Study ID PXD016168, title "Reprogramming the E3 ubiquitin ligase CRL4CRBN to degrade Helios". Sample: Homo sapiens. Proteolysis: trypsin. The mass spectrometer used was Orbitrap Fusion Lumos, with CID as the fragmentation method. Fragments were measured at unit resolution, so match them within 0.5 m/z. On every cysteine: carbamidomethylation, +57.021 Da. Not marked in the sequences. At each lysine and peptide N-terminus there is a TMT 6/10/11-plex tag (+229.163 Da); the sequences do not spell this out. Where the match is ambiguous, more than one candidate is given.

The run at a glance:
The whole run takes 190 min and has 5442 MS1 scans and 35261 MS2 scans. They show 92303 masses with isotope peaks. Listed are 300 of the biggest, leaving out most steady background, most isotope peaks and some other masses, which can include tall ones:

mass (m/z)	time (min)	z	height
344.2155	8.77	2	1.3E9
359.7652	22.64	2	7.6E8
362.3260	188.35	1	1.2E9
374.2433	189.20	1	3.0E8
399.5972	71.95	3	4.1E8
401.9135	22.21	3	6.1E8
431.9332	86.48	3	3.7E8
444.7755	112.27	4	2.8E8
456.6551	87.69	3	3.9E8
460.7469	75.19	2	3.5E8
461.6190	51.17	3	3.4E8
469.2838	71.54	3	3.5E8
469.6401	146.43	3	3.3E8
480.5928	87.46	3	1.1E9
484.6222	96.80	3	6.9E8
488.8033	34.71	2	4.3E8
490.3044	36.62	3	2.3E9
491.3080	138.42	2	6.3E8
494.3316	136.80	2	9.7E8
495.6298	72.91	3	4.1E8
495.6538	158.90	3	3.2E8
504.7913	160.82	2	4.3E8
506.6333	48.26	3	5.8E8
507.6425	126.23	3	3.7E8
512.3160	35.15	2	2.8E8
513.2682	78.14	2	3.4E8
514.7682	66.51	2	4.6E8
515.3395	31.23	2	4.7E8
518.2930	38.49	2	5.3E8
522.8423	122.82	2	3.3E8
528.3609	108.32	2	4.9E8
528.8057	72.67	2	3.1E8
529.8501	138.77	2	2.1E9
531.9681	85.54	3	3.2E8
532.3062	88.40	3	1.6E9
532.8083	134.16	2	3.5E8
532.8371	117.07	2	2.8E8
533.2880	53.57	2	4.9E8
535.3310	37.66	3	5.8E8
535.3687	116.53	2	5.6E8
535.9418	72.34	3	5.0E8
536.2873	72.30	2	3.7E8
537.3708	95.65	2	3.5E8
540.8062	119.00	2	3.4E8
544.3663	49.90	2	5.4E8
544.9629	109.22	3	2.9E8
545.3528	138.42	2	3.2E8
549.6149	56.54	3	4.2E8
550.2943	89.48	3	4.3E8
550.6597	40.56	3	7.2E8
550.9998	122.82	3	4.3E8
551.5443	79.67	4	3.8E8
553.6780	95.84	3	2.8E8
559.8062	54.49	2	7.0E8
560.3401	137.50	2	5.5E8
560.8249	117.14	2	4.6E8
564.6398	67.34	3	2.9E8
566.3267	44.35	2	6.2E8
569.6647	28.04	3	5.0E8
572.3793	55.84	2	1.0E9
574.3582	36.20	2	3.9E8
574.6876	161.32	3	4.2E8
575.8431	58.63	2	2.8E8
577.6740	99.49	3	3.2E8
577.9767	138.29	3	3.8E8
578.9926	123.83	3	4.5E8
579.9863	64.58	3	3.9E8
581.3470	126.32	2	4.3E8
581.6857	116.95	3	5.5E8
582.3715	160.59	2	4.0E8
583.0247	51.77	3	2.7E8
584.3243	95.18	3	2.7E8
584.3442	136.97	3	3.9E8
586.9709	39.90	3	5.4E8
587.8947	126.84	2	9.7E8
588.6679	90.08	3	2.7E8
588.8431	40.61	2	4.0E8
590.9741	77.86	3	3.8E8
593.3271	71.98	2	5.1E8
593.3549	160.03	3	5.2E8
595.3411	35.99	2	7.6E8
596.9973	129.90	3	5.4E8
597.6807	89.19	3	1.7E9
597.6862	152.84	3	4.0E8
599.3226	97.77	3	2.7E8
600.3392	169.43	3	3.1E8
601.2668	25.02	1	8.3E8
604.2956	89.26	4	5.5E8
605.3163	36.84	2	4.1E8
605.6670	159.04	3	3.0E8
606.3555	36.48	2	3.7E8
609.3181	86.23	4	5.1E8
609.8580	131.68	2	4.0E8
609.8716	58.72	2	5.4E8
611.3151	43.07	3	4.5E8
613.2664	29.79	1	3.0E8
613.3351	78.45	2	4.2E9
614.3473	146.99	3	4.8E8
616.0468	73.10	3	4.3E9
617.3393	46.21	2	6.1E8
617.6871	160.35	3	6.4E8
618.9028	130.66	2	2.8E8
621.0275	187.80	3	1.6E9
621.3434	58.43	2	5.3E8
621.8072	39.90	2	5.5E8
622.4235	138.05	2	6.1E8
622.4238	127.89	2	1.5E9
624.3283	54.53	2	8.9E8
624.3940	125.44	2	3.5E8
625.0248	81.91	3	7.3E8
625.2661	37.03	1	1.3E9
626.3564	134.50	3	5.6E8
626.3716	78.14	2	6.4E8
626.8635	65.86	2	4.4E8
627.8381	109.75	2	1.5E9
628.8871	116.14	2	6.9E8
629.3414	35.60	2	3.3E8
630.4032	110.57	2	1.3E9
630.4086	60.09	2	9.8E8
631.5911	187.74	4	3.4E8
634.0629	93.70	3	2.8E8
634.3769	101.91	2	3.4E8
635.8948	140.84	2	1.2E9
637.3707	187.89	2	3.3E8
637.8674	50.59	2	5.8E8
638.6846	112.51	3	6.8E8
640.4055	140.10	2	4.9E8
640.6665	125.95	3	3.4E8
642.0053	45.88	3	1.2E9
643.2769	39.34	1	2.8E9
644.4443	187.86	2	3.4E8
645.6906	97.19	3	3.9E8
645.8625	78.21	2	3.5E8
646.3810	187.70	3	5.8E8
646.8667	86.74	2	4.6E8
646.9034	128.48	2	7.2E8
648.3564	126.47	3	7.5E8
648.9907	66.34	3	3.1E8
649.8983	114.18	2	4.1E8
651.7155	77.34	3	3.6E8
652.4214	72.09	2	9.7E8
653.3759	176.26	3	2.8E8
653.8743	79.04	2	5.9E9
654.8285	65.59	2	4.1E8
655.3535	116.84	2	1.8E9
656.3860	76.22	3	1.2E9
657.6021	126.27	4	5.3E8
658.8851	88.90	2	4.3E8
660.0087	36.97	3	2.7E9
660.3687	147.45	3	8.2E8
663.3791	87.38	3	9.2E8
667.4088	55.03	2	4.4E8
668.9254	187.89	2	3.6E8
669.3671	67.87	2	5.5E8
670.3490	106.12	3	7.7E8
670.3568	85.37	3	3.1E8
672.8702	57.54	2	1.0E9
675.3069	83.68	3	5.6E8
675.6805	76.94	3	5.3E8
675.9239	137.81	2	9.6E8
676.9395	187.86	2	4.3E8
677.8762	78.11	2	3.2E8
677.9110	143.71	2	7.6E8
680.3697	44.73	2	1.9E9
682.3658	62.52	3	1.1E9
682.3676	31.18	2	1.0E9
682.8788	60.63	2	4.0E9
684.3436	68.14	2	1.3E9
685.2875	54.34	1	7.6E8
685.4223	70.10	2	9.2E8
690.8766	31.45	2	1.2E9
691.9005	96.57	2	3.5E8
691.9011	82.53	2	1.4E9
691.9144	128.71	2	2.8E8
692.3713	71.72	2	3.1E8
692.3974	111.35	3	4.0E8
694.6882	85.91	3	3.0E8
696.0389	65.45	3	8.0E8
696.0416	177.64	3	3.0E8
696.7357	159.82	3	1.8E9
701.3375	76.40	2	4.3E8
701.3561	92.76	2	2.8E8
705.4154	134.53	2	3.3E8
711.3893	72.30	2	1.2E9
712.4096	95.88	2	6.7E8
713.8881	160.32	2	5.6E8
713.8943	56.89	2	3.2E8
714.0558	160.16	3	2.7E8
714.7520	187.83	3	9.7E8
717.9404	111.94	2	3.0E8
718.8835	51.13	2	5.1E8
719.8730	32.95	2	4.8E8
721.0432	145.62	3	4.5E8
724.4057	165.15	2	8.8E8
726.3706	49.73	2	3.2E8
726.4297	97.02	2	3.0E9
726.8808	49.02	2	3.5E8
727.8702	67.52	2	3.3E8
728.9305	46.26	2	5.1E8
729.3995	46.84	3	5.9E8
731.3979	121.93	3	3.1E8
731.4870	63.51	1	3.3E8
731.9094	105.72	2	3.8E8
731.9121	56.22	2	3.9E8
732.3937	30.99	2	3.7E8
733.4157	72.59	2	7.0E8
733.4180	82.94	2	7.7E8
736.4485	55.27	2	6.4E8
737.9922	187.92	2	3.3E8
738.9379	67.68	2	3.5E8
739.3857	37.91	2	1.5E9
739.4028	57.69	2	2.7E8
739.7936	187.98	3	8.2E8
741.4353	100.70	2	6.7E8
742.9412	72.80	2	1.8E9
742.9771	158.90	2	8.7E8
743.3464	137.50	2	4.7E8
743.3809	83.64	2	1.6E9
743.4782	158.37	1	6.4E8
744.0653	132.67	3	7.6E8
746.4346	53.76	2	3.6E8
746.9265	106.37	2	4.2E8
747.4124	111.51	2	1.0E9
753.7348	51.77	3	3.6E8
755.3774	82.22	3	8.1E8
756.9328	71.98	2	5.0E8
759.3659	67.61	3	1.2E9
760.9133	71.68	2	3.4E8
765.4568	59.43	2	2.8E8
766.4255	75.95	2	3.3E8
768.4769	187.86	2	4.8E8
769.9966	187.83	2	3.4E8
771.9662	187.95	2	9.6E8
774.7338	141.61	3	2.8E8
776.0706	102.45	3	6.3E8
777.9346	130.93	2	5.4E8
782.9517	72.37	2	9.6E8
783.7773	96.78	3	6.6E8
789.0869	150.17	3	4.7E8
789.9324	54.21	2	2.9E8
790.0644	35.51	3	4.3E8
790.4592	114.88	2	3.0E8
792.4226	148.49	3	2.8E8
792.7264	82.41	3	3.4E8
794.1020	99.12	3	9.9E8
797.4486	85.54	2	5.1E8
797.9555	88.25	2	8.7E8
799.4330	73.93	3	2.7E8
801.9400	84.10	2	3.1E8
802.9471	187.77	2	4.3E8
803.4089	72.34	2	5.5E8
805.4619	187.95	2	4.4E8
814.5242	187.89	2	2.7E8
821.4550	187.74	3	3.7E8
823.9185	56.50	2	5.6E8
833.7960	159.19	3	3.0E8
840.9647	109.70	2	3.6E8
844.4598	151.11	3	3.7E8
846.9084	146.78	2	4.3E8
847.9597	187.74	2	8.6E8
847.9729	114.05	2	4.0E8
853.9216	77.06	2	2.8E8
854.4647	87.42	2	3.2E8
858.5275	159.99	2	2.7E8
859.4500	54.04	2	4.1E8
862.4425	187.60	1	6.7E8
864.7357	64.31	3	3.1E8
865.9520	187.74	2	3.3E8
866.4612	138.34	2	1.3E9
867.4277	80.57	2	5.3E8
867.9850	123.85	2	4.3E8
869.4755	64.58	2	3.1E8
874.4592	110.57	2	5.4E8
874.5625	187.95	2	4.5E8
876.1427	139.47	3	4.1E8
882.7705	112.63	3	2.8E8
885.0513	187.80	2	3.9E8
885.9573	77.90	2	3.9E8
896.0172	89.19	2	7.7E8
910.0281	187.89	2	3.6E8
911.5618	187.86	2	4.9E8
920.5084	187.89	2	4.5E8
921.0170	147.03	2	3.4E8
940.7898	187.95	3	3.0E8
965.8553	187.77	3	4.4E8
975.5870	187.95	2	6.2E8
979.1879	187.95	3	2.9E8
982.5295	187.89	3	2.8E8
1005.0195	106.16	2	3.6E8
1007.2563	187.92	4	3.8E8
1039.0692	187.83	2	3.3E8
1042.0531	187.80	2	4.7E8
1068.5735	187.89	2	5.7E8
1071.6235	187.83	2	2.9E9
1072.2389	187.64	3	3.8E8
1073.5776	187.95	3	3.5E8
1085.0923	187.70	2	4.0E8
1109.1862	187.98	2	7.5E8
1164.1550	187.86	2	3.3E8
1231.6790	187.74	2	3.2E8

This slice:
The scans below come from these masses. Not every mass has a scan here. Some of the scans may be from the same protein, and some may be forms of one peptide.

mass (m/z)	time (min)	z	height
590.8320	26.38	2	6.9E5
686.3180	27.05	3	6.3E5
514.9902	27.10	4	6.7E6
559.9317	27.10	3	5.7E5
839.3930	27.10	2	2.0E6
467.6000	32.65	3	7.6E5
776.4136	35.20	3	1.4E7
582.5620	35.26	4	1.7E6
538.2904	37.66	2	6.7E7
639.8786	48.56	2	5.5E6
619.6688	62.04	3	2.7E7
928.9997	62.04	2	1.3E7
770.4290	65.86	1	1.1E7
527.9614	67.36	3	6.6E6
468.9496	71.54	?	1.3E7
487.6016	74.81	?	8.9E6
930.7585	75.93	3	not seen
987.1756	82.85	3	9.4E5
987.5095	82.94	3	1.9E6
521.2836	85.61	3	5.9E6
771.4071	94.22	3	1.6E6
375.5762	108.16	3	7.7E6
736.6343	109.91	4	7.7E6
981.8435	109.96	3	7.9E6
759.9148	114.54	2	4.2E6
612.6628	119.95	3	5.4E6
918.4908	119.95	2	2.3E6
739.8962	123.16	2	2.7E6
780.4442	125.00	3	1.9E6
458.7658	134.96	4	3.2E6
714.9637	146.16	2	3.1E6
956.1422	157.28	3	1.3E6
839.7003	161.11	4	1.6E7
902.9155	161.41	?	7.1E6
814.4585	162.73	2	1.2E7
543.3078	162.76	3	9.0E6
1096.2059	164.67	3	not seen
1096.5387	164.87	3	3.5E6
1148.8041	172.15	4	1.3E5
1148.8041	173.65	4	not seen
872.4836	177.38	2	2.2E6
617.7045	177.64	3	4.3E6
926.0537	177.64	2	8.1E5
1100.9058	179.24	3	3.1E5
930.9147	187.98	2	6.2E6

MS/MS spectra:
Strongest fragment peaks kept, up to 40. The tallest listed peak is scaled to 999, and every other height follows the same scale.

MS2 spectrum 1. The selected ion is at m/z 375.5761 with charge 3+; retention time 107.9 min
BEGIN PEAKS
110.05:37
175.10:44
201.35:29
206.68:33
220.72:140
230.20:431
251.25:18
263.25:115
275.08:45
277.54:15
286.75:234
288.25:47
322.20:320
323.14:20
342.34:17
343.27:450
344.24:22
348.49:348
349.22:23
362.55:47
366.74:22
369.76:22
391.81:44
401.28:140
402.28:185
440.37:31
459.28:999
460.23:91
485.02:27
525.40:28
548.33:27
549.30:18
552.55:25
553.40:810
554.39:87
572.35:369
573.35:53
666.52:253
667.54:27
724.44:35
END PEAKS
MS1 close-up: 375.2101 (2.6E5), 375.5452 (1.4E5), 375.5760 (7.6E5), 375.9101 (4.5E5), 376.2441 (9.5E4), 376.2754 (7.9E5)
Top candidate: IPILHFR, probability 0.99
Fragment assignments:
y3 459.28
b3 553.40
b1 or y5^2 343.27
y3^2 230.20
y4 572.35
y2 322.20
b4 666.52
y4^2 286.75
b5^2 402.28
b2^2 220.72
y3 isotope 460.23
b3 isotope 554.39
y4 isotope 573.35
y6^2 391.81
y1 175.10
immonium H 110.05
b2 440.37
a3 525.40
b4 isotope 667.54

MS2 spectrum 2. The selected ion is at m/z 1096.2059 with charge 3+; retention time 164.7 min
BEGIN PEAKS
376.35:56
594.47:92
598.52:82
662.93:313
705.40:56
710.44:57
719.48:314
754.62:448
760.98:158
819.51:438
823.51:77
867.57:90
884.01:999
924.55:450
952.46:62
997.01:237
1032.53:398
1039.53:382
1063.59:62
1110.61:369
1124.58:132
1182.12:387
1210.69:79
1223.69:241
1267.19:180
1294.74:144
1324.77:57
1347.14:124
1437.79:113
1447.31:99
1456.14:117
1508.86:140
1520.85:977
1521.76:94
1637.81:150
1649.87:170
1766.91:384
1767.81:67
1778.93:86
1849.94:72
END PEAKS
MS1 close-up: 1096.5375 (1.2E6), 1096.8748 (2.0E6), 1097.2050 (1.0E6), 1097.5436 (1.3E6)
Top candidate: QLSQHEENELAEEPEALADGLCSMK, probability 0.98
Fragment assignments:
b13^2 884.01
y12 1520.85
y6 924.55
y4 754.62
b12^2 819.51
b16^2 1032.53
b19^2 1182.12
b13 1766.91
y7 1039.53
y8 1110.61
b10^2 719.48
b9^2 662.93
y9 1223.69
b15^2 997.01
b21^2 1267.19
y13 1649.87
y12^2 760.98
b12 1637.81
y10 1294.74
b11 1508.86
b18^2 1124.58
b22^2 1347.14
b24^2 1456.14
b10 1437.79
b24-H2O^2 1447.31
y12 isotope 1521.76
y3 594.47
y5 867.57
y14 1778.93
b8^2 598.52
b20^2 1210.69
b5 823.51
y15 1849.94
b13 isotope 1767.81
b6 952.46
b7-H2O 1063.59
b10-H2O^2 710.44
b9 1324.77
y1 376.35

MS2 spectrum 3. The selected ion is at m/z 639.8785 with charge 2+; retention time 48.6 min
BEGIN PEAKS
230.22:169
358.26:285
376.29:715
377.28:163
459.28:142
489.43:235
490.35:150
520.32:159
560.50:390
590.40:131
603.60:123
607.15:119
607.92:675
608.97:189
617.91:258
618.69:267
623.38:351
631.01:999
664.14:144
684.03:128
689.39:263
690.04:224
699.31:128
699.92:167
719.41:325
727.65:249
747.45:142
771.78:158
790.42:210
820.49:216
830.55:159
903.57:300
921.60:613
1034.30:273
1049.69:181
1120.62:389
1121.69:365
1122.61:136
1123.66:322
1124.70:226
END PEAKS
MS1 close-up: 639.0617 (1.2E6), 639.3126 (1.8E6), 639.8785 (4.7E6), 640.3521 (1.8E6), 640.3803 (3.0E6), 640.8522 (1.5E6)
Top candidate: QTMEALK, probability 0.99
Fragment assignments:
precursor-H2O^2 631.01
y1 376.29
y6 921.60
y3 560.50
b4 719.41
b6 903.57
b1 358.26
y4 689.39
y2 489.43
y5 820.49
b5 790.42
y1 isotope 377.28
b2 459.28
b3 590.40

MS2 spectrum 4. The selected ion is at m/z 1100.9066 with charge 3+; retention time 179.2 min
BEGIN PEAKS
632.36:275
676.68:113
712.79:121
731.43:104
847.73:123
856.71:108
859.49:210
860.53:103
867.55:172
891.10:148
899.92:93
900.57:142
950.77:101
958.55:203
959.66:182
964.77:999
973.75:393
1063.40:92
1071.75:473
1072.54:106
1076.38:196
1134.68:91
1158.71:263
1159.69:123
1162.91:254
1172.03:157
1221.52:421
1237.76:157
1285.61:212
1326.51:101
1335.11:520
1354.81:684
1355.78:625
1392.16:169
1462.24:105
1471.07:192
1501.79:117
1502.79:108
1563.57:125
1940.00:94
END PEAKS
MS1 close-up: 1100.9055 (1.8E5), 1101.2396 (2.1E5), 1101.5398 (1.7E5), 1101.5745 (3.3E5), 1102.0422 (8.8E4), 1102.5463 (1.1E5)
Top candidate: NDHSLAPAVFAASSNSFPVSIVQVNSAGQR picked at isotope +1, probability 0.55; NDHSLAPAVFAASSN(+0.98)SFPVSIVQVNSAGQR, probability 0.35; N(+0.98)DHSLAPAVFAASSNSFPVSIVQVNSAGQR, probability 0.05
Fragment assignments, taking the likeliest candidate:
b17-H2O^2 or b7 964.77
y13 1354.81
y13 isotope 1355.78
b24^2 1335.11
y10 or b19^2 1071.75
b22^2 1221.52
b17^2 973.75
y6 632.36
y11 1158.71
b21-H2O^2 1162.91
b23^2 1285.61
y8 859.49
y9 958.55
b27^2 1471.07
b6 867.55
b25^2 1392.16
b21^2 1172.03
b16-H2O^2 891.10
b29^2 1563.57
y11 isotope 1159.69
b15-H2O^2 847.73
b12^2 712.79
y14 1501.79
y14 isotope 1502.79
b15^2 856.71
y7 731.43
y8 isotope 860.53
b16^2 899.92
b9 1134.68

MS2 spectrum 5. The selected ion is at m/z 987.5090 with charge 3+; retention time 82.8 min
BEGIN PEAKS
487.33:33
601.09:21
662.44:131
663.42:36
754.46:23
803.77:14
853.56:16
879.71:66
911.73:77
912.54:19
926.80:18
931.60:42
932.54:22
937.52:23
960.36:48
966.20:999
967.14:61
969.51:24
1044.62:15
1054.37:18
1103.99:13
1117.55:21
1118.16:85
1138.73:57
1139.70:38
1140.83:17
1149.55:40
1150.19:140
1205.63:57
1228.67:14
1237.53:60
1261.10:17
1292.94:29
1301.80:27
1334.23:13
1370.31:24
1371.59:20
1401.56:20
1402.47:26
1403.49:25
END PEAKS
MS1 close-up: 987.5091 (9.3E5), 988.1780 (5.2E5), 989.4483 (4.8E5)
Top candidate: EQPAVVGLDSEEM(+15.99)ERLPGDASQK picked at isotope +1, probability 0.95
Fragment assignments:
y4 662.44
y14^2 911.73
b9 1138.73
y7 931.60
b19^2 1149.55
b9 isotope 1139.70
y4 isotope 663.42
b5 754.46
y7 isotope 932.54
y9^2 601.09
b6 853.56
y8 1044.62

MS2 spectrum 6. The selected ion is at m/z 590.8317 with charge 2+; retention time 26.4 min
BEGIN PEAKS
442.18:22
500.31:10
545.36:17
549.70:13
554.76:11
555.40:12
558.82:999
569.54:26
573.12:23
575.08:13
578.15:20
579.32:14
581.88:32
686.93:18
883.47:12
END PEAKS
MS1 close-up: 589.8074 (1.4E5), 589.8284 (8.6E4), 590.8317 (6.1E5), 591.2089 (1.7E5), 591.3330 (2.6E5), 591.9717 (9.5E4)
Top candidate: M(+15.99)SAATVLSR, probability 0.60
Fragment assignments:
precursor-H2O^2 581.88

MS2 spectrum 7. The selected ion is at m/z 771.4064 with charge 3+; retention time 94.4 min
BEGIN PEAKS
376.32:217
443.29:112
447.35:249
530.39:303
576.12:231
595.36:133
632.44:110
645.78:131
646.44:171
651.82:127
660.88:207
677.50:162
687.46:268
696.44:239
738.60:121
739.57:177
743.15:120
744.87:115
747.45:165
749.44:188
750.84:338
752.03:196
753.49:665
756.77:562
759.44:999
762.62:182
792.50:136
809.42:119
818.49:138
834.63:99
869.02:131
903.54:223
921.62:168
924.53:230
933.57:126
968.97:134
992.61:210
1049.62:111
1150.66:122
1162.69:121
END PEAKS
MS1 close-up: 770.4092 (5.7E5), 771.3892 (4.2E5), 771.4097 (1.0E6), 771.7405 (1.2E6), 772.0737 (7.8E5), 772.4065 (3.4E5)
Top candidate: FGIVTSSAGTGT(-18.01)TEDTEAK, probability 0.35; FGIVTSSAGT(-18.01)GTTEDTEAK, probability 0.20; FGIVTSSAGTGTTE(-18.01)DTEAK, probability 0.15; FGIVTSSAGTGTT(-18.01)EDTEAK, probability 0.10
Fragment assignments, taking the likeliest candidate:
b13-H2O^2 or y12-H2O^2 687.46
y2 447.35
y12^2 or b13^2 696.44
b10^2 576.12
b17-H2O^2 924.53
b7-H2O or y6-H2O 903.54
y1 376.32
b8 992.61
y11^2 660.88
b4 646.44
b7 or y6 921.62
b5 747.45
y4 677.50
b15^2 818.49
y5 792.50
b18^2 or y18^2 968.97
b11-H2O^2 595.36
b12^2 645.78
b16^2 869.02
b17^2 933.57
b10 1150.66
y9 1162.69
b15-H2O^2 809.42
b9 1049.62
y10^2 632.44
b6 834.63

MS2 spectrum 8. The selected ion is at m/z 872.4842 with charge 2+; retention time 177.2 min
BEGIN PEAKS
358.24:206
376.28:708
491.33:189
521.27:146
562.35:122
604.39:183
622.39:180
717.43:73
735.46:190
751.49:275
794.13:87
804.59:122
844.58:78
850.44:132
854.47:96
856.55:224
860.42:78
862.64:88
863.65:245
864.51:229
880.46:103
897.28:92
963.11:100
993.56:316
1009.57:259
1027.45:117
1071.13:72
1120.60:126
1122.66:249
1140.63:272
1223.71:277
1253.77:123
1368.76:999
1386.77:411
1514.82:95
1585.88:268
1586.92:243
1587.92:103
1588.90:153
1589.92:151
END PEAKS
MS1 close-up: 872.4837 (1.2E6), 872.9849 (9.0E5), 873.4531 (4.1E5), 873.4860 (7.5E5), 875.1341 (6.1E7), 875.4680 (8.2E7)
Top candidate: QYTLEEFLDK, probability 0.99
Fragment assignments:
b9 1368.76
y1 376.28
y9 1386.77
b6 993.56
y8 1223.71
y4 751.49
b7 1140.63
y6 1009.57
y7 1122.66
precursor-H2O^2 863.65
b1 358.24
b4 735.46
y2 491.33
y3 or b3-H2O 604.39
b3 622.39
b2 521.27
b8 1253.77
y5 880.46
b4-H2O 717.43

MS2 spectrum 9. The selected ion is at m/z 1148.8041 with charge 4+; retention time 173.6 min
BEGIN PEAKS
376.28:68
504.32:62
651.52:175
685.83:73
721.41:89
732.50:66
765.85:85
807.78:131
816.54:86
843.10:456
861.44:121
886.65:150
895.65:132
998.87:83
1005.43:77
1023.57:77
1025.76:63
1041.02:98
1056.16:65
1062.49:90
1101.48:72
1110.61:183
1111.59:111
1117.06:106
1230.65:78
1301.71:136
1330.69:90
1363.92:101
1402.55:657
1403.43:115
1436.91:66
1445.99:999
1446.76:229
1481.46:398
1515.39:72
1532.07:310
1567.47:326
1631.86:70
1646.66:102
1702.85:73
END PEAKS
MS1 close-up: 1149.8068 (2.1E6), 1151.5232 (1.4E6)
Top candidate: AGSCQQGSGPAASAATASPQLSSEIENLM(+15.99)SQGYSYQDIQK, probability 0.90
Fragment assignments:
y23^2 1445.99
y22^2 1402.55
y24^2 1481.46
y26^2 1567.47
y25^2 1532.07
y7 1110.61
b12^2 651.52
b12 1301.71
b18^2 895.65
b6 861.44
y7 isotope 1111.59
y28^2 1646.66
y9 1330.69
b9 1062.49
b16^2 816.54
b15^2 765.85
b20-H2O^2 998.87
b11 1230.65
y6 1023.57
b8 1005.43
b17 1702.85
b29-H2O^2 1515.39
y1 376.28
y4 732.50
y23-H2O^2 1436.91
y2 504.32

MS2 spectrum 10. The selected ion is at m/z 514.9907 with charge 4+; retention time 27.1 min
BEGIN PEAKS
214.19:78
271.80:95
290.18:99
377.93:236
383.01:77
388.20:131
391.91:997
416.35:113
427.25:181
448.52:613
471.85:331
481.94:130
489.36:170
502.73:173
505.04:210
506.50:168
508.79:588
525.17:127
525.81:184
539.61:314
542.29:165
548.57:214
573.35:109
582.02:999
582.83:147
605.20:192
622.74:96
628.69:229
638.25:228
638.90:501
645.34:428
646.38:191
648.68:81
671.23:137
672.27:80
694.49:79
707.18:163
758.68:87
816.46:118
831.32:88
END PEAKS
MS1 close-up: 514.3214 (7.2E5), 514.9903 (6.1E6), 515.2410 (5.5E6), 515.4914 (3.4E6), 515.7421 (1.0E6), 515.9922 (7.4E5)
Top candidate: SAEQHLISMCEDHDR, probability 0.99
Fragment assignments:
y9^2 582.02
b5^2 391.91
b6^2 448.52
b4 645.34
y11^3 471.85
y10^2 638.25
b8^2 548.57
b7^2 505.04
b4 isotope 646.38
y3 427.25
a3 489.36
y4 542.29
y5 671.23
b2 388.20
y7^2 481.94
y8^2 or y4-NH3 525.17
y6^2 416.35
y2 290.18
y4^2 271.80
y6 831.32
b11^2 758.68
y3^2 214.19

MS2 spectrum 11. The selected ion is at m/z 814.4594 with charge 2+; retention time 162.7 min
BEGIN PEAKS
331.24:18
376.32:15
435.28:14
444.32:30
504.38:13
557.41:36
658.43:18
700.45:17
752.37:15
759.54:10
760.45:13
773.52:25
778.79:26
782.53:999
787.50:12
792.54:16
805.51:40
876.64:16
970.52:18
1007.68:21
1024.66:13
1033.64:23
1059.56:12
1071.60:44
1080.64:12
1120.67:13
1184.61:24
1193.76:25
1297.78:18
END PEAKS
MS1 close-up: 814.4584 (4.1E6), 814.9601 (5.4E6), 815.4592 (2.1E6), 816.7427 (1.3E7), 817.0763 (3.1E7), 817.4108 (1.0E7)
Top candidate: TLITFAGM(+15.99)IPYR, probability 0.99
Fragment assignments:
y9 1071.60
b3 557.41
b2 444.32
b9 1193.76
y10 1184.61
b1 331.24
b4 658.43
y3 435.28
b5-H2O 787.50
b8 1080.64

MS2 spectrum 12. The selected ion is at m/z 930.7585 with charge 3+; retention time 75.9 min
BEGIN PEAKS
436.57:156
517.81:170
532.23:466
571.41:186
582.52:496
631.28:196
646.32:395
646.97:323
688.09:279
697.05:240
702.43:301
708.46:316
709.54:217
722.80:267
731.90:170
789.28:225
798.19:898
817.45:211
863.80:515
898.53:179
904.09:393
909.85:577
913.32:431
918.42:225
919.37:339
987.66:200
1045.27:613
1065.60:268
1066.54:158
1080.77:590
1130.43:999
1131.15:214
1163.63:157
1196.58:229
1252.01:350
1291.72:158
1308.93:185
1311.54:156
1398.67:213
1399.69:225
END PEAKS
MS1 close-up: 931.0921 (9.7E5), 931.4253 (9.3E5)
Top candidate: ELVHYYEQTSDMM(+15.99)TDAVNENR, probability 0.90; ELVHYYEQTSDM(+15.99)MTDAVNENR, probability 0.10
Fragment assignments, taking the likeliest candidate:
b17^2 1130.43
b11^2 798.19
b15^2 1045.27
b16^2 1080.77
b12^2 863.80
b7^2 582.52
y4 532.23
b8^2 646.32
b19^2 1252.01
b4 708.46
y6 702.43
y9 1065.60
b9^2 697.05
y10 1196.58
y8 918.42
y12 isotope 1399.69
y12 1398.67
y7 817.45
b14^2 987.66
y5 631.28
b3 571.41
b20^2 1308.93
b6^2 517.81
b8 1291.72
y9 isotope 1066.54
b7 1163.63
y11 1311.54
b5^2 436.57

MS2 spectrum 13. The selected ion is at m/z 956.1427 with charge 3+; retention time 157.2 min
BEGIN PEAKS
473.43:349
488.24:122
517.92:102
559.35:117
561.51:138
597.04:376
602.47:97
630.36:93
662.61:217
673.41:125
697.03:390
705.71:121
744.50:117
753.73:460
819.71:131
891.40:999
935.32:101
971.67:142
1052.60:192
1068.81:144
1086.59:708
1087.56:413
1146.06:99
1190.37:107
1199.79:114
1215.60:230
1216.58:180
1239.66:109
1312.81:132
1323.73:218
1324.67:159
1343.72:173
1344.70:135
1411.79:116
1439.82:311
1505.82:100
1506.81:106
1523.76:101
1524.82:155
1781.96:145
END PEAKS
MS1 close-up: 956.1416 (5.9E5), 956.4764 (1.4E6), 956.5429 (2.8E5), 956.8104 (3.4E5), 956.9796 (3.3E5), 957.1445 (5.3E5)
Top candidate: SQMEFSISALSIQEPSNGTAASEPR, probability 0.90
Fragment assignments:
b14^2 891.40
y11 1086.59
b12-H2O^2 753.73
y11 isotope 1087.56
y12 1215.60
b10 1323.73
b10^2 662.61
b7 1052.60
y12 isotope 1216.58
y13 1343.72
b10 isotope 1324.67
b18^2 1068.81
y13 isotope 1344.70
y4 488.24
y5 559.35
b21^2 1190.37
b12-NH3 1506.81
b12 1523.76
b12-H2O 1505.82
y22^2 1146.06
y6 630.36

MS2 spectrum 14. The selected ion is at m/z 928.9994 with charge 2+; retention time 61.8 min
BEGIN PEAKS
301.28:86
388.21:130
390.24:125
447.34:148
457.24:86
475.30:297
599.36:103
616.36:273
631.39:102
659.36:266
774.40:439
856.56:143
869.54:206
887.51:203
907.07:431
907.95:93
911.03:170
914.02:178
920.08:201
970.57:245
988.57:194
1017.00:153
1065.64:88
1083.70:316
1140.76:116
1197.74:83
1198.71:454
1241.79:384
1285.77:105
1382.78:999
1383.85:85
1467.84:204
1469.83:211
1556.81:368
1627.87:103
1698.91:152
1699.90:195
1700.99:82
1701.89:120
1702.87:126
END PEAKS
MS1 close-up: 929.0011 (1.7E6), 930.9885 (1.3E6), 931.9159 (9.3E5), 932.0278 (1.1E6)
Top candidate: ASSPSPLTIGTPESQR, probability 0.99
Fragment assignments:
y13 1382.78
y11 1198.71
y7 774.40
b11 1241.79
y15 1556.81
b9 1083.70
b3 475.30
y5 616.36
b5 659.36
b8 970.57
y14 1469.83
b7 869.54
b13 1467.84
y8 887.51
precursor-H2O^2 920.08
y9 988.57
a3 447.34
b2 388.21
y3 390.24
b10 1140.76
y12 1285.77
y5-NH3 599.36
a5 631.39
b9-H2O 1065.64
b1 301.28
b3-H2O 457.24
y13 isotope 1383.85

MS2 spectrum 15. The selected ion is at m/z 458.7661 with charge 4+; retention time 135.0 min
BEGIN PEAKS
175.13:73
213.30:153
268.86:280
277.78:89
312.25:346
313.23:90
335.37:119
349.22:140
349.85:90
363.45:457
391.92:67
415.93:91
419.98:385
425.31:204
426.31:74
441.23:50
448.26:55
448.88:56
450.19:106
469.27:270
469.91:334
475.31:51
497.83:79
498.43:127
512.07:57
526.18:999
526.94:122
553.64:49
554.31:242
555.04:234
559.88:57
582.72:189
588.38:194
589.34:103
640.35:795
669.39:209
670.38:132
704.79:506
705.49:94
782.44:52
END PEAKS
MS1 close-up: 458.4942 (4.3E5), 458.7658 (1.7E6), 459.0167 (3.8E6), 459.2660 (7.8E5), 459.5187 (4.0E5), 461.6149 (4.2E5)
Top candidate: MNLHLVLIDELHR, probability 0.99
Fragment assignments:
b7^2 526.18
b9^2 640.35
b10^2 704.79
b4^2 363.45
b5^2 419.98
y2 312.25
b6^2 469.27
y4 554.31
y5 669.39
y3 425.31
b3 588.38
b8^2 582.72
y3^2 213.30
y5^2 335.37
y10^3 415.93
y4^2 277.78
y8^2 497.83
y3 isotope 426.31
y1 175.13
y6^2 391.92
y7^2 448.26
y6 782.44
b2 475.31

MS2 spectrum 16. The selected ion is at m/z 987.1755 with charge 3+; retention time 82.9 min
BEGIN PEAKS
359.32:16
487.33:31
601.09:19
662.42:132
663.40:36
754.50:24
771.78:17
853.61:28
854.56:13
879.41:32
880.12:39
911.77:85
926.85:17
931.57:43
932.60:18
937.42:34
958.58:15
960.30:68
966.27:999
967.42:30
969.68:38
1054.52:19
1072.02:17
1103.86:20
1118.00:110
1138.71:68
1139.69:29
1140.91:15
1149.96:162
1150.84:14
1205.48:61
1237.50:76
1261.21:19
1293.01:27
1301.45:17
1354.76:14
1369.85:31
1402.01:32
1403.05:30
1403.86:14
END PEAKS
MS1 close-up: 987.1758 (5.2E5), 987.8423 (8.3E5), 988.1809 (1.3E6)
Top candidate: EQPAVVGLDSEEM(+15.99)ERLPGDASQK, probability 0.99
Fragment assignments:
b19^2 1149.96
y4 662.42
y14^2 911.77
y21^2 1237.50
b9 1138.71
y7 931.57
y4 isotope 663.40
b9 isotope 1139.69
b6 853.61
b5 754.50
y18^2 1103.86
y7 isotope 932.60
b11 1354.76
b6 isotope 854.56

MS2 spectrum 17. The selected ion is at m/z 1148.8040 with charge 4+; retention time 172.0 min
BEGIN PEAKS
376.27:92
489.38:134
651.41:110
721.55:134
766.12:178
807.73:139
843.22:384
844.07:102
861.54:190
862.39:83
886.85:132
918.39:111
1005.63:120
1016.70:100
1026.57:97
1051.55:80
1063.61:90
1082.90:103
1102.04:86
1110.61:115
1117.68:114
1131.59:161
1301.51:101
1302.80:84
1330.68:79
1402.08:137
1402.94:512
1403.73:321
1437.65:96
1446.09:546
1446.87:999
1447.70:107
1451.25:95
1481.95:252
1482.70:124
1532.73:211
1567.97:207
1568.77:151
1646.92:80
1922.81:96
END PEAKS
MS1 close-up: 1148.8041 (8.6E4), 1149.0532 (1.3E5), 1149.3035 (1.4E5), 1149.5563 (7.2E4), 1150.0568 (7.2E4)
Same precursor as scan 9, but 2 min earlier. The peaks in common include scan 9's b12, b12^2, b15^2, y1, y7, y9, y22^2 and y23^2.
Top candidate: AGSCQQGSGPAASAATASPQLSSEIENLM(+15.99)SQGYSYQDIQK, probability 0.60
Fragment assignments:
y23^2 1446.09
b6 861.54
b15^2 766.12
a10 1131.59
y22^2 1402.08
b8 or y6-H2O 1005.63
y7 1110.61
b7 918.39
b12^2 651.41
b12 1301.51
y1 376.27
b6 isotope 862.39
y9 1330.68

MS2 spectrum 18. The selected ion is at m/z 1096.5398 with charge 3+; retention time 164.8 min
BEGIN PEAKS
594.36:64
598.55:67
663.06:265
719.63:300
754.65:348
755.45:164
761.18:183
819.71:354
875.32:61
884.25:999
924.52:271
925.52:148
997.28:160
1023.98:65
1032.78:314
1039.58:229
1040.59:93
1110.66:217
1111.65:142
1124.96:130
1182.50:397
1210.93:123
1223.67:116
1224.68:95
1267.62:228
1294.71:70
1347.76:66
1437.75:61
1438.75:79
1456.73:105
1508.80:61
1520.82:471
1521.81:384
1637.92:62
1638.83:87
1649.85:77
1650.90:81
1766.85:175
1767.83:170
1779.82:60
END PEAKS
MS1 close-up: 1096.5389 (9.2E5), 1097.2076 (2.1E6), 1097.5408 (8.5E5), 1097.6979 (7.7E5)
Top candidate: QLSQHEEN(+0.98)ELAEEPEALADGLCSMK, probability 0.40; Q(+0.98)LSQHEENELAEEPEALADGLCSMK, probability 0.35; QLSQ(+0.98)HEENELAEEPEALADGLCSMK, probability 0.10
Fragment assignments, taking the likeliest candidate:
b13^2 884.25
y12 1520.82
b19^2 1182.50
y12 isotope 1521.81
b12^2 819.71
b16^2 1032.78
y6 924.52
y7 1039.58
b21^2 1267.62
y8 1110.66
y12^2 761.18
b15^2 997.28
y8 isotope 1111.65
b18^2 1124.96
b20^2 1210.93
y9 1223.67
b24^2 or y24-H2O^2 1456.73
y9 isotope 1224.68
y7 isotope 1040.59
b12 1638.83
y13 isotope 1650.90
b10 1438.75
y13 1649.85
y10 1294.71
b22^2 1347.76
b16-H2O^2 1023.98
y3 594.36
b13-H2O^2 875.32

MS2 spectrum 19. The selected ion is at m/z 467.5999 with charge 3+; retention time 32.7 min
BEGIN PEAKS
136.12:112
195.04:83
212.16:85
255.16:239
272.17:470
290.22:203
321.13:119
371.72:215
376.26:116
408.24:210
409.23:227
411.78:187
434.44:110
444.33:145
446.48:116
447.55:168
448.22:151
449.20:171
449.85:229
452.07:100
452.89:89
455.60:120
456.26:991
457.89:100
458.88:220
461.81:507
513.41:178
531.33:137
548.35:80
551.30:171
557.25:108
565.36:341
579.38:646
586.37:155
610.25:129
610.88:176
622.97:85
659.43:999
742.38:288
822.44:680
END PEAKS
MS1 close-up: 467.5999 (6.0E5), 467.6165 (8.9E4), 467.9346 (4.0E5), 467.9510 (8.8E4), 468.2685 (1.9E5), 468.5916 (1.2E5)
Top candidate: ITSQYLGHPR, probability 0.99
Fragment assignments:
b4 659.43
b5 822.44
y5 579.38
precursor-H2O^3 461.81
y2 272.17
b8^2 565.36
y6 742.38
y2-NH3 255.16
y3 409.23
y6^2 371.72
y5^2 290.22
b5^2 411.78
b3-H2O 513.41
y4-NH3 449.20
y4-H2O 448.22
b2 444.33
b3 531.33
immonium Y 136.12

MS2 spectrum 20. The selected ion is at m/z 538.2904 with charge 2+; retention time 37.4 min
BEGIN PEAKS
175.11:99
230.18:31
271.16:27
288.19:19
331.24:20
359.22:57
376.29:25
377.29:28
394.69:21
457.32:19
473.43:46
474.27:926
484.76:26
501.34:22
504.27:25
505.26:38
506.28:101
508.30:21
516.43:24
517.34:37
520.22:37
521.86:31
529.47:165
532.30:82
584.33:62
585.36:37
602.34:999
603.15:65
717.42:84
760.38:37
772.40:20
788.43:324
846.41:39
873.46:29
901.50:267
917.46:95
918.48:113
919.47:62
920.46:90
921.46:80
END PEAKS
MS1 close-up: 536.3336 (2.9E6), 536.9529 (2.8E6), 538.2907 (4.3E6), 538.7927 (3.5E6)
Top candidate: unidentified

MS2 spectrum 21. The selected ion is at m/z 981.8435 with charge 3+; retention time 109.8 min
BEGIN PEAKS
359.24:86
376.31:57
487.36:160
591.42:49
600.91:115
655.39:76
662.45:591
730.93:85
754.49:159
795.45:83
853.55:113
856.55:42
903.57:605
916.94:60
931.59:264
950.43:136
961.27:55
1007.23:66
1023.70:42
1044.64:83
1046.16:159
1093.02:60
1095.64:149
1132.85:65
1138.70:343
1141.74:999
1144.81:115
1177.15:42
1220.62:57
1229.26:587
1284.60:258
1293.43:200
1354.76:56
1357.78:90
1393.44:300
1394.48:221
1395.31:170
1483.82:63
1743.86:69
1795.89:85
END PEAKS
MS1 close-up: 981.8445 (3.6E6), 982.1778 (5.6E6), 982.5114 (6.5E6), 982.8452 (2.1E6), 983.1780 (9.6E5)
Against scan 16, this peptide measures about 16.00 Da lighter. The peaks in common include that scan's b5, b6, b9, b11, y4 and y7. Shifted by that mass, divided by the ion's charge: scan 16's b19^2 to 1141.74, y14^2 to 903.57, y18^2 to 1095.64, y21^2 to 1229.26.
Top candidate: EQPAVVGLDSEEMERLPGDASQK, probability 0.99
Fragment assignments:
b19^2 1141.74
y14^2 903.57
y4 662.45
y21^2 1229.26
b9 1138.70
y7 931.59
y22^2 1293.43
b2 487.36
y17^2 1046.16
b5 754.49
y18^2 1095.64
b15^2 950.43
y9^2 600.91
b6 853.55
b1 359.24
y11^2 or y18^3 730.93
y8 1044.64
y12^2 795.45
b4 655.39
b14 1743.86
b16^2 1007.23
b19-H2O^2 1132.85
b12 1483.82
y1 376.31
b11 1354.76
y15^2 961.27
y3 591.42
b8 1023.70
b20^2 1177.15

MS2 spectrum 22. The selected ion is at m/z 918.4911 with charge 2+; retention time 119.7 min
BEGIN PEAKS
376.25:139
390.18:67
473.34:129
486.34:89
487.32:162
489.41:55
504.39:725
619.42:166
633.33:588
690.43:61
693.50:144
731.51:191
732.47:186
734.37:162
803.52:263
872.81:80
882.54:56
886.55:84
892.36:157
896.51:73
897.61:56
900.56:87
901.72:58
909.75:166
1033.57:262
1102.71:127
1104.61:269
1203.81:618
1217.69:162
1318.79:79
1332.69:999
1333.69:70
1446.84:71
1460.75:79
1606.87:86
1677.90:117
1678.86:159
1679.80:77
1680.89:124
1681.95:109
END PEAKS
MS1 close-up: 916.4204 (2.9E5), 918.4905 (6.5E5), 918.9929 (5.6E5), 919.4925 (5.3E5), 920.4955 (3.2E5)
Top candidate: CQDTWLALDQK, probability 0.99
Fragment assignments:
b9 1332.69
y2 504.39
y8 1203.81
b3 633.33
b7 1104.61
y5 803.52
b6 1033.57
y4 732.47
precursor-H2O^2 909.75
y3 619.42
b8 1217.69
y2-NH3 487.32
b4 734.37
y1 376.25
y7 1102.71
y2-H2O 486.34
b10 1460.75
y9 1318.79
y10 1446.84
b9 isotope 1333.69
b1 390.18

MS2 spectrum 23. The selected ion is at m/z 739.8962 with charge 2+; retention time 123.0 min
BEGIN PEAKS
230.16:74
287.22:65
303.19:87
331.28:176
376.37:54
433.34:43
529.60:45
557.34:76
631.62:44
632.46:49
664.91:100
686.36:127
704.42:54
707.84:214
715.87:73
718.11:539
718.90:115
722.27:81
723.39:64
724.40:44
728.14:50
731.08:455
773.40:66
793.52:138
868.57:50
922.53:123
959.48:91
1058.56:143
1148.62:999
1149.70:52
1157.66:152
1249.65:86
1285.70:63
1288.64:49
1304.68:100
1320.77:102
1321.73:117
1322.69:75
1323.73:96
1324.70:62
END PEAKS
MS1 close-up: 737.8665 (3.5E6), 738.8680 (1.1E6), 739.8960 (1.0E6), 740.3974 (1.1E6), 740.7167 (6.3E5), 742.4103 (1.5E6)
Top candidate: TPEESWVVFR, probability 0.99
Fragment assignments:
y9 1148.62
precursor-H2O^2 731.08
b1 331.28
b8 1157.66
b7 1058.56
y6 793.52
b4 686.36
y7 922.53
b9 1304.68
b6 959.48
a1 303.19
b3 557.34
b5 773.40
y9 isotope 1149.70

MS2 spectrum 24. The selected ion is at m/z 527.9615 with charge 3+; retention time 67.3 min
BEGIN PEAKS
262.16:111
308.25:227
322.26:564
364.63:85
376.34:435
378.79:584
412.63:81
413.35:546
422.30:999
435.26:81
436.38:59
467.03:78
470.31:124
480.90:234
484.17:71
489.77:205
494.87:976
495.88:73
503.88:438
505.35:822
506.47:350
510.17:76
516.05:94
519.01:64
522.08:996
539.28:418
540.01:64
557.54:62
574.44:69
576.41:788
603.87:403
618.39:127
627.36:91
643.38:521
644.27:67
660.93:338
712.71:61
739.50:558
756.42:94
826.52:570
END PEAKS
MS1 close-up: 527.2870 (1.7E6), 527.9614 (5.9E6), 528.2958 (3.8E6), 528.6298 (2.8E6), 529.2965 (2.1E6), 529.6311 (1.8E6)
Top candidate: EFHLSYAEK, probability 0.99
Fragment assignments:
b5^2 422.30
precursor-H2O^3 522.08
y2 505.35
y3 576.41
b4^2 378.79
y5 826.52
b3^2 322.26
y4 739.50
b3 643.38
b6^2 503.88
y1 376.34
b7^2 or y7^2 539.28
b8^2 603.87
y2 isotope 506.47
y6^2 470.31
b4 756.42
b3 isotope 644.27

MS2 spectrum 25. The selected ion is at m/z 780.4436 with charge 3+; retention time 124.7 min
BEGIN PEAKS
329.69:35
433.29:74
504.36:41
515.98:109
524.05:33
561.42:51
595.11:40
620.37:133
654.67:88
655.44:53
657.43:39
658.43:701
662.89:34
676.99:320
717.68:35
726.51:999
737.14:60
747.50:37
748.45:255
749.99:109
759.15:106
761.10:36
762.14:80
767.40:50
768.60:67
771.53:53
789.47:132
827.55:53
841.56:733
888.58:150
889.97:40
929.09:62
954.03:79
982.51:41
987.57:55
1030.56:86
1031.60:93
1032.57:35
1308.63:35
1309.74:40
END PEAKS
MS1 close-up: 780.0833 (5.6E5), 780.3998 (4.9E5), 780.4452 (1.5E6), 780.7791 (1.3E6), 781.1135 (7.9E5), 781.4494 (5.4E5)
Top candidate: HTLSEVTNQLVVMPGAGK, probability 0.99
Fragment assignments:
b11^2 726.51
b13^2 841.56
y5 658.43
b10^2 676.99
y7 888.58
b9^2 620.37
y6 789.47
b16^2 954.03
y2 433.29
y8 987.57
y6-H2O 771.53
y14-H2O^2 827.55
y4 561.42
b17^2 982.51
y3 504.36
b14^2 889.97
y5^2 329.69

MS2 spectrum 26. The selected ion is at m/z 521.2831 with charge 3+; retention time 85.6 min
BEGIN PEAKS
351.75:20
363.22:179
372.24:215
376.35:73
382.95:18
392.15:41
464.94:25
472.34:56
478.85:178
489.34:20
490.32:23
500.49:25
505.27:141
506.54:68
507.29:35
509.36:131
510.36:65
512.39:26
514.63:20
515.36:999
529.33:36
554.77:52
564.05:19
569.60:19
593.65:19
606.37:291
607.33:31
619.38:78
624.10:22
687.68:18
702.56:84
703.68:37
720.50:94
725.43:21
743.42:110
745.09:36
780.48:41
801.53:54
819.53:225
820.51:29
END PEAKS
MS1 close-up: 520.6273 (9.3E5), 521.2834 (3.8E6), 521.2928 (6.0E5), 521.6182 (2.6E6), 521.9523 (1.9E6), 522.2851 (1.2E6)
Top candidate: FLETVHTLCGR, probability 0.99
Fragment assignments:
precursor-H2O^3 515.36
y5 606.37
b5 819.53
y6^2 372.24
y6-H2O^2 363.22
b6^2 478.85
y4 505.27
y6 743.42
b4 720.50
b3 619.38
b5-H2O 801.53
y3 392.15
b7^2 529.33
y5 isotope 607.33
b5 isotope 820.51
b2 490.32
y6-H2O 725.43

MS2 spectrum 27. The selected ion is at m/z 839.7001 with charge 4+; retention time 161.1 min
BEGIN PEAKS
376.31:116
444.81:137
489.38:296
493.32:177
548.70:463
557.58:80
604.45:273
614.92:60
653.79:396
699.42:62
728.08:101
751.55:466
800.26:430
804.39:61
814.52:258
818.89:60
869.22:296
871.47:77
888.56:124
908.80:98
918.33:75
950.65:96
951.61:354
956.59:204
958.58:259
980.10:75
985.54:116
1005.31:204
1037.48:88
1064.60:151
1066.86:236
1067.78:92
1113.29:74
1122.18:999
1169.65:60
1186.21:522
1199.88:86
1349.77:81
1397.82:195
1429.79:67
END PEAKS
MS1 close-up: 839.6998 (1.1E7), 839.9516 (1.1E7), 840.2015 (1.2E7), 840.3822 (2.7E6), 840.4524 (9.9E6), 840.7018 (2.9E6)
Top candidate: ILNEDGSPNLDFKPEDQPHFDIK, probability 0.99
Fragment assignments:
b16^2 1122.18
b17^2 1186.21
y4 751.55
y16^3 800.26
y12^3 653.79
b13^2 951.61
y2 489.38
b19^3 869.22
y3 604.45
b7 958.58
b5 814.52
y22^3 1005.31
b21^3 956.59
b11 1397.82
y6^2 493.32
b15^2 1064.60
y5^2 444.81
y5 888.56
y1 376.31
y6 985.54
y10^2 728.08
y13^2 or b8-H2O 1037.48
y16^2 1199.88
y7^2 557.58
y12^2 980.10
b20^3 918.33
b16-H2O^2 1113.29
b9 1169.65
y8^2 614.92

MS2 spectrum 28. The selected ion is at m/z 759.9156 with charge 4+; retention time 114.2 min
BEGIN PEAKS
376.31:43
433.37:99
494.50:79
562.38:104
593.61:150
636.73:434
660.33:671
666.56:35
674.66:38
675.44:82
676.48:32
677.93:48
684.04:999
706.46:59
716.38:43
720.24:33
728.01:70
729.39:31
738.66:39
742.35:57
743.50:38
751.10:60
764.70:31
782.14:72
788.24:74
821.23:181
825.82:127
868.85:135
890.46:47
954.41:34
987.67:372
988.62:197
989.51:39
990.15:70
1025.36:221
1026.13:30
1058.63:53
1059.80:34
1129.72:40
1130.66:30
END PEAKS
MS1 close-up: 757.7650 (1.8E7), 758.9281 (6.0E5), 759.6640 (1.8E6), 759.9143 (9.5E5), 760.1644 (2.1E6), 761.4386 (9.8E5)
Top candidate: ERPQPVQAFSSALHEAAPSQLEGK picked at isotope +1, probability 0.95
Fragment assignments:
b17^3 684.04
b16^3 660.33
b15^3 636.73
y7 987.67
b17^2 1025.36
y7 isotope 988.62
b13^2 821.23
b14^3 593.61
y3 562.38
y2 433.37
y4 675.44
y7^2 494.50
y8 1058.63
y6 890.46
y1 376.31
y9 1129.72
y8 isotope 1059.80
y4 isotope 676.48
y9 isotope 1130.66

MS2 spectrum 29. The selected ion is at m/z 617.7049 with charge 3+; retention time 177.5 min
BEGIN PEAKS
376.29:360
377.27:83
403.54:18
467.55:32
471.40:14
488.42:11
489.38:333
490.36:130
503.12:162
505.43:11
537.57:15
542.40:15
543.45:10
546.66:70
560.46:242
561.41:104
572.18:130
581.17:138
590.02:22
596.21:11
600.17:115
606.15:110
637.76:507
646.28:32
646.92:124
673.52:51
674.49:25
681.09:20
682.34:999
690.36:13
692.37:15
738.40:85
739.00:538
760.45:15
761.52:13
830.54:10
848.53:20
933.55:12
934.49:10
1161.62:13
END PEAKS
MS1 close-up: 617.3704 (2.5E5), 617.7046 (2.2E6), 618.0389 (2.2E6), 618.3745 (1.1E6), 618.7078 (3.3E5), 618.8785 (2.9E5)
Top candidate: DTFVLQASSLAIK, probability 0.99
Fragment assignments:
b11^2 682.34
b10-H2O^2 637.76
y1 376.29
y2 489.38
y3 560.46
b7^2 503.12
y2 isotope 490.36
y3 isotope 561.41
b12^2 738.40
y1 isotope 377.27
b8^2 546.66
y4 673.52
b6^2 467.55
b10^2 646.28
b9^2 590.02
b6 933.55

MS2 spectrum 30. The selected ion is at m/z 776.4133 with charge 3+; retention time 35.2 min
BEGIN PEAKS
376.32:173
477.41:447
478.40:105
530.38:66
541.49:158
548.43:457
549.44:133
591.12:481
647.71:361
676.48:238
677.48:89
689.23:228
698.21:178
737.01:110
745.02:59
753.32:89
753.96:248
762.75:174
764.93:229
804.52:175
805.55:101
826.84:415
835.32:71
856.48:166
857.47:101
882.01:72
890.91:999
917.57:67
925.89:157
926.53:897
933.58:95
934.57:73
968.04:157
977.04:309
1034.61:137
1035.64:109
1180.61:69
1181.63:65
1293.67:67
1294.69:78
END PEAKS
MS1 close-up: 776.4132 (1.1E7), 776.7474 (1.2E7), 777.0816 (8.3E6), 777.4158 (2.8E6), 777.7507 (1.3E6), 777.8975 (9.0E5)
Top candidate: HGEDSTPQVLTEQQATK, probability 0.99
Fragment assignments:
b14^2 890.91
b9^2 591.12
y3 548.43
y2 477.41
b13^2 826.84
b10^2 647.71
y4 676.48
b11^2 698.21
y5 804.52
b12^2 762.75
y1 376.32
b6 856.48
b8^2 541.49
b15^2 925.89
y7 1034.61
y3 isotope 549.44
y7 isotope 1035.64
y2 isotope 478.40
b6 isotope 857.47
y5 isotope 805.55
y6 933.58
y4 isotope 677.48
b9 1180.61
b10 1293.67
y3-H2O 530.38

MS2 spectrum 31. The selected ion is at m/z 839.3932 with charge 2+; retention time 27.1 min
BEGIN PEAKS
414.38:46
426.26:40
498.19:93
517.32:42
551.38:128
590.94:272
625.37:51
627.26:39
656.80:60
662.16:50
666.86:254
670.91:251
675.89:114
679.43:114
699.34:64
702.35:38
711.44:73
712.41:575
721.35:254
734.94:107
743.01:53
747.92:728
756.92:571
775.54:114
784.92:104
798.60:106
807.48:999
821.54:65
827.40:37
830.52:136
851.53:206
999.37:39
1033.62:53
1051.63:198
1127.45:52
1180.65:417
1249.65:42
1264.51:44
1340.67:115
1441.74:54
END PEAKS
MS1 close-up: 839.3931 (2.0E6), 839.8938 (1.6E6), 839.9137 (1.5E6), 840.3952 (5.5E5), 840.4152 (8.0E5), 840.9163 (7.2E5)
Top candidate: ALHQGDSLECTAM(+15.99), probability 0.99
Fragment assignments:
b12-H2O^2 747.92
b11-H2O^2 712.41
b12^2 756.92
b9 1180.65
b9^2 590.94
b11^2 721.35
b10^2 670.91
b6 851.53
b8 1051.63
precursor-H2O^2 830.52
b3 551.38
b10 1340.67
b4 679.43
y4 498.19
b11 1441.74
b8-H2O 1033.62
y10 1127.45
b2 414.38
y11 1264.51
b6^2 426.26
y9 999.37
y5 627.26
y7 827.40

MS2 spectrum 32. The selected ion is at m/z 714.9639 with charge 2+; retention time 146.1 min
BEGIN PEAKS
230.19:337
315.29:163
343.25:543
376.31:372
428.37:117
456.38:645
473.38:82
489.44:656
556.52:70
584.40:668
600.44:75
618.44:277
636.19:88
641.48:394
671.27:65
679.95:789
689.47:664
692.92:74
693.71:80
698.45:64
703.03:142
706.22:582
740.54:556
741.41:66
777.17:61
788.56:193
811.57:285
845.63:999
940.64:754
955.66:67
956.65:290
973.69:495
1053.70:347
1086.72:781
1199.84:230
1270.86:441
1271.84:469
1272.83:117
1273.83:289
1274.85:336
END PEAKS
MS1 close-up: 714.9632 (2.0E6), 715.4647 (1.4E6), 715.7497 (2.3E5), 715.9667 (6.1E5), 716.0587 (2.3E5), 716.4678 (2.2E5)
Top candidate: LLQGVAELK, probability 0.99
Fragment assignments:
y6 845.63
y8 1086.72
b7 940.64
b3 584.40
y4 689.47
y2 489.44
b2 456.38
precursor-H2O^2 706.22
b5 740.54
b1 343.25
y7 973.69
b4 641.48
y1 376.31
b8 1053.70
y7-NH3 956.65
b6 811.57
y3 618.44
y5 788.56
a1 315.29
a2 428.37
y3-H2O 600.44
a3 556.52
y7-H2O 955.66
b5 isotope 741.41

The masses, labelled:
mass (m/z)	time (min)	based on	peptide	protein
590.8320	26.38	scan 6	M(+15.99)SAATVLSR (uncertain)	GATAD2A, if the peptide is right
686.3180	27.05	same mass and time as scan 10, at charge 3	SAEQHLISMCEDHDR	GNE
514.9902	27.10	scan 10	SAEQHLISMCEDHDR	GNE
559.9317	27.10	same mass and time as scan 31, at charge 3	ALHQGDSLECTAM(+15.99)	COPE
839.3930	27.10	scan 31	ALHQGDSLECTAM(+15.99)	COPE
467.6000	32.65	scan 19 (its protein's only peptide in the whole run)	ITSQYLGHPR	AMPD3 (rests on one peptide)
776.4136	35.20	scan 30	HGEDSTPQVLTEQQATK	TUBGCP5
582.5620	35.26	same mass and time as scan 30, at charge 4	HGEDSTPQVLTEQQATK	TUBGCP5
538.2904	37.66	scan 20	no label	-
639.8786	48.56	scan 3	QTMEALK	CIT
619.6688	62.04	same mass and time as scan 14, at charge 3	ASSPSPLTIGTPESQR	DCP1A
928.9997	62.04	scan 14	ASSPSPLTIGTPESQR	DCP1A
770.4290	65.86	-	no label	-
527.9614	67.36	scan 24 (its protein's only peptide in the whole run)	EFHLSYAEK	ZDHHC2 (rests on one peptide)
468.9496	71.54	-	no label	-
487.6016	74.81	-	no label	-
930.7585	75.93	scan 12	ELVHYYEQTSDMM(+15.99)TDAVNENR (site uncertain)	PCM1
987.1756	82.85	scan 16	EQPAVVGLDSEEM(+15.99)ERLPGDASQK	DCP1A
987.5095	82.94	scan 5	EQPAVVGLDSEEM(+15.99)ERLPGDASQK picked at isotope +1	DCP1A
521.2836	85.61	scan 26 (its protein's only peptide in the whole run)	FLETVHTLCGR	GXYLT2 (rests on one peptide)
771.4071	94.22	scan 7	FGIVTSSAGTGT(-18.01)TEDTEAK (only a guess)	SARNP, if the peptide is right
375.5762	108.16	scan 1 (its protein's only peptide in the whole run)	IPILHFR	B3GNTL1 (rests on one peptide)
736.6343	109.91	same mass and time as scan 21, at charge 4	EQPAVVGLDSEEMERLPGDASQK	DCP1A
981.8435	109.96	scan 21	EQPAVVGLDSEEMERLPGDASQK	DCP1A
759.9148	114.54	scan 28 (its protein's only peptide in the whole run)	ERPQPVQAFSSALHEAAPSQLEGK picked at isotope +1	C1orf198 (rests on one peptide)
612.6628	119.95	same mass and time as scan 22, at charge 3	CQDTWLALDQK	PLEKHG4
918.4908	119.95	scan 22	CQDTWLALDQK	PLEKHG4
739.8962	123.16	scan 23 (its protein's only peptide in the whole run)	TPEESWVVFR	SNX16 (rests on one peptide)
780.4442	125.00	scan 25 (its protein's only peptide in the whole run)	HTLSEVTNQLVVMPGAGK	SIK2 (rests on one peptide)
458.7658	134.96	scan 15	MNLHLVLIDELHR	EXOC4
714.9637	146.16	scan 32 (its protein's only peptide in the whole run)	LLQGVAELK	CNST (rests on one peptide)
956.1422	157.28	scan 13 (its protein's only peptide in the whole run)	SQMEFSISALSIQEPSNGTAASEPR	C1orf198 (rests on one peptide)
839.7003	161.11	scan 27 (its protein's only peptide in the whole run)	ILNEDGSPNLDFKPEDQPHFDIK	NENF (rests on one peptide)
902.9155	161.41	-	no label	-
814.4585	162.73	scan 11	TLITFAGM(+15.99)IPYR	NUP93
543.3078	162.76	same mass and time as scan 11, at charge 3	TLITFAGM(+15.99)IPYR	NUP93
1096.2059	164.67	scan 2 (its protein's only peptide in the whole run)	QLSQHEENELAEEPEALADGLCSMK	MKNK1 (rests on one peptide)
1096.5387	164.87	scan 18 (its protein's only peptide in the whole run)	QLSQHEEN(+0.98)ELAEEPEALADGLCSMK (uncertain)	MKNK1 (rests on one peptide)
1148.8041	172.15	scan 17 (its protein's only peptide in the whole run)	AGSCQQGSGPAASAATASPQLSSEIENLM(+15.99)SQGYSYQDIQK (uncertain)	CBL, if the peptide is right (rests on one peptide)
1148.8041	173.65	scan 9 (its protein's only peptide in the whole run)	AGSCQQGSGPAASAATASPQLSSEIENLM(+15.99)SQGYSYQDIQK	CBL (rests on one peptide)
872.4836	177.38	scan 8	QYTLEEFLDK	CIT
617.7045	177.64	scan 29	DTFVLQASSLAIK	PLEKHG4
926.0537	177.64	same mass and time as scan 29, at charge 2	DTFVLQASSLAIK	PLEKHG4
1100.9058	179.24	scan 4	NDHSLAPAVFAASSNSFPVSIVQVNSAGQR picked at isotope +1 (uncertain)	CIT
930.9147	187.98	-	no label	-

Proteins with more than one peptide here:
- Scans 3, 4 and 8: 3 peptides of Citron Rho-interacting kinase (CIT, O14578). These scans cover residues 1010-1016 and 1758-1797 of its 2027 residues.
- Scans 5, 14, 16 and 21: 2 peptides of mRNA-decapping enzyme 1A (DCP1A, Q9NPI6). These scans cover residues 230-252 and 521-536 of its 582 residues.
- Scans 13 and 28: 2 peptides of Uncharacterized protein C1orf198 (C1orf198, Q9H425). These scans cover residues 129-153 and 263-286 of its 327 residues.
- Scans 22 and 29: 2 peptides of Puratrophin-1 (PLEKHG4, Q58EX7). These scans cover residues 632-642 and 1003-1015 of its 1191 residues.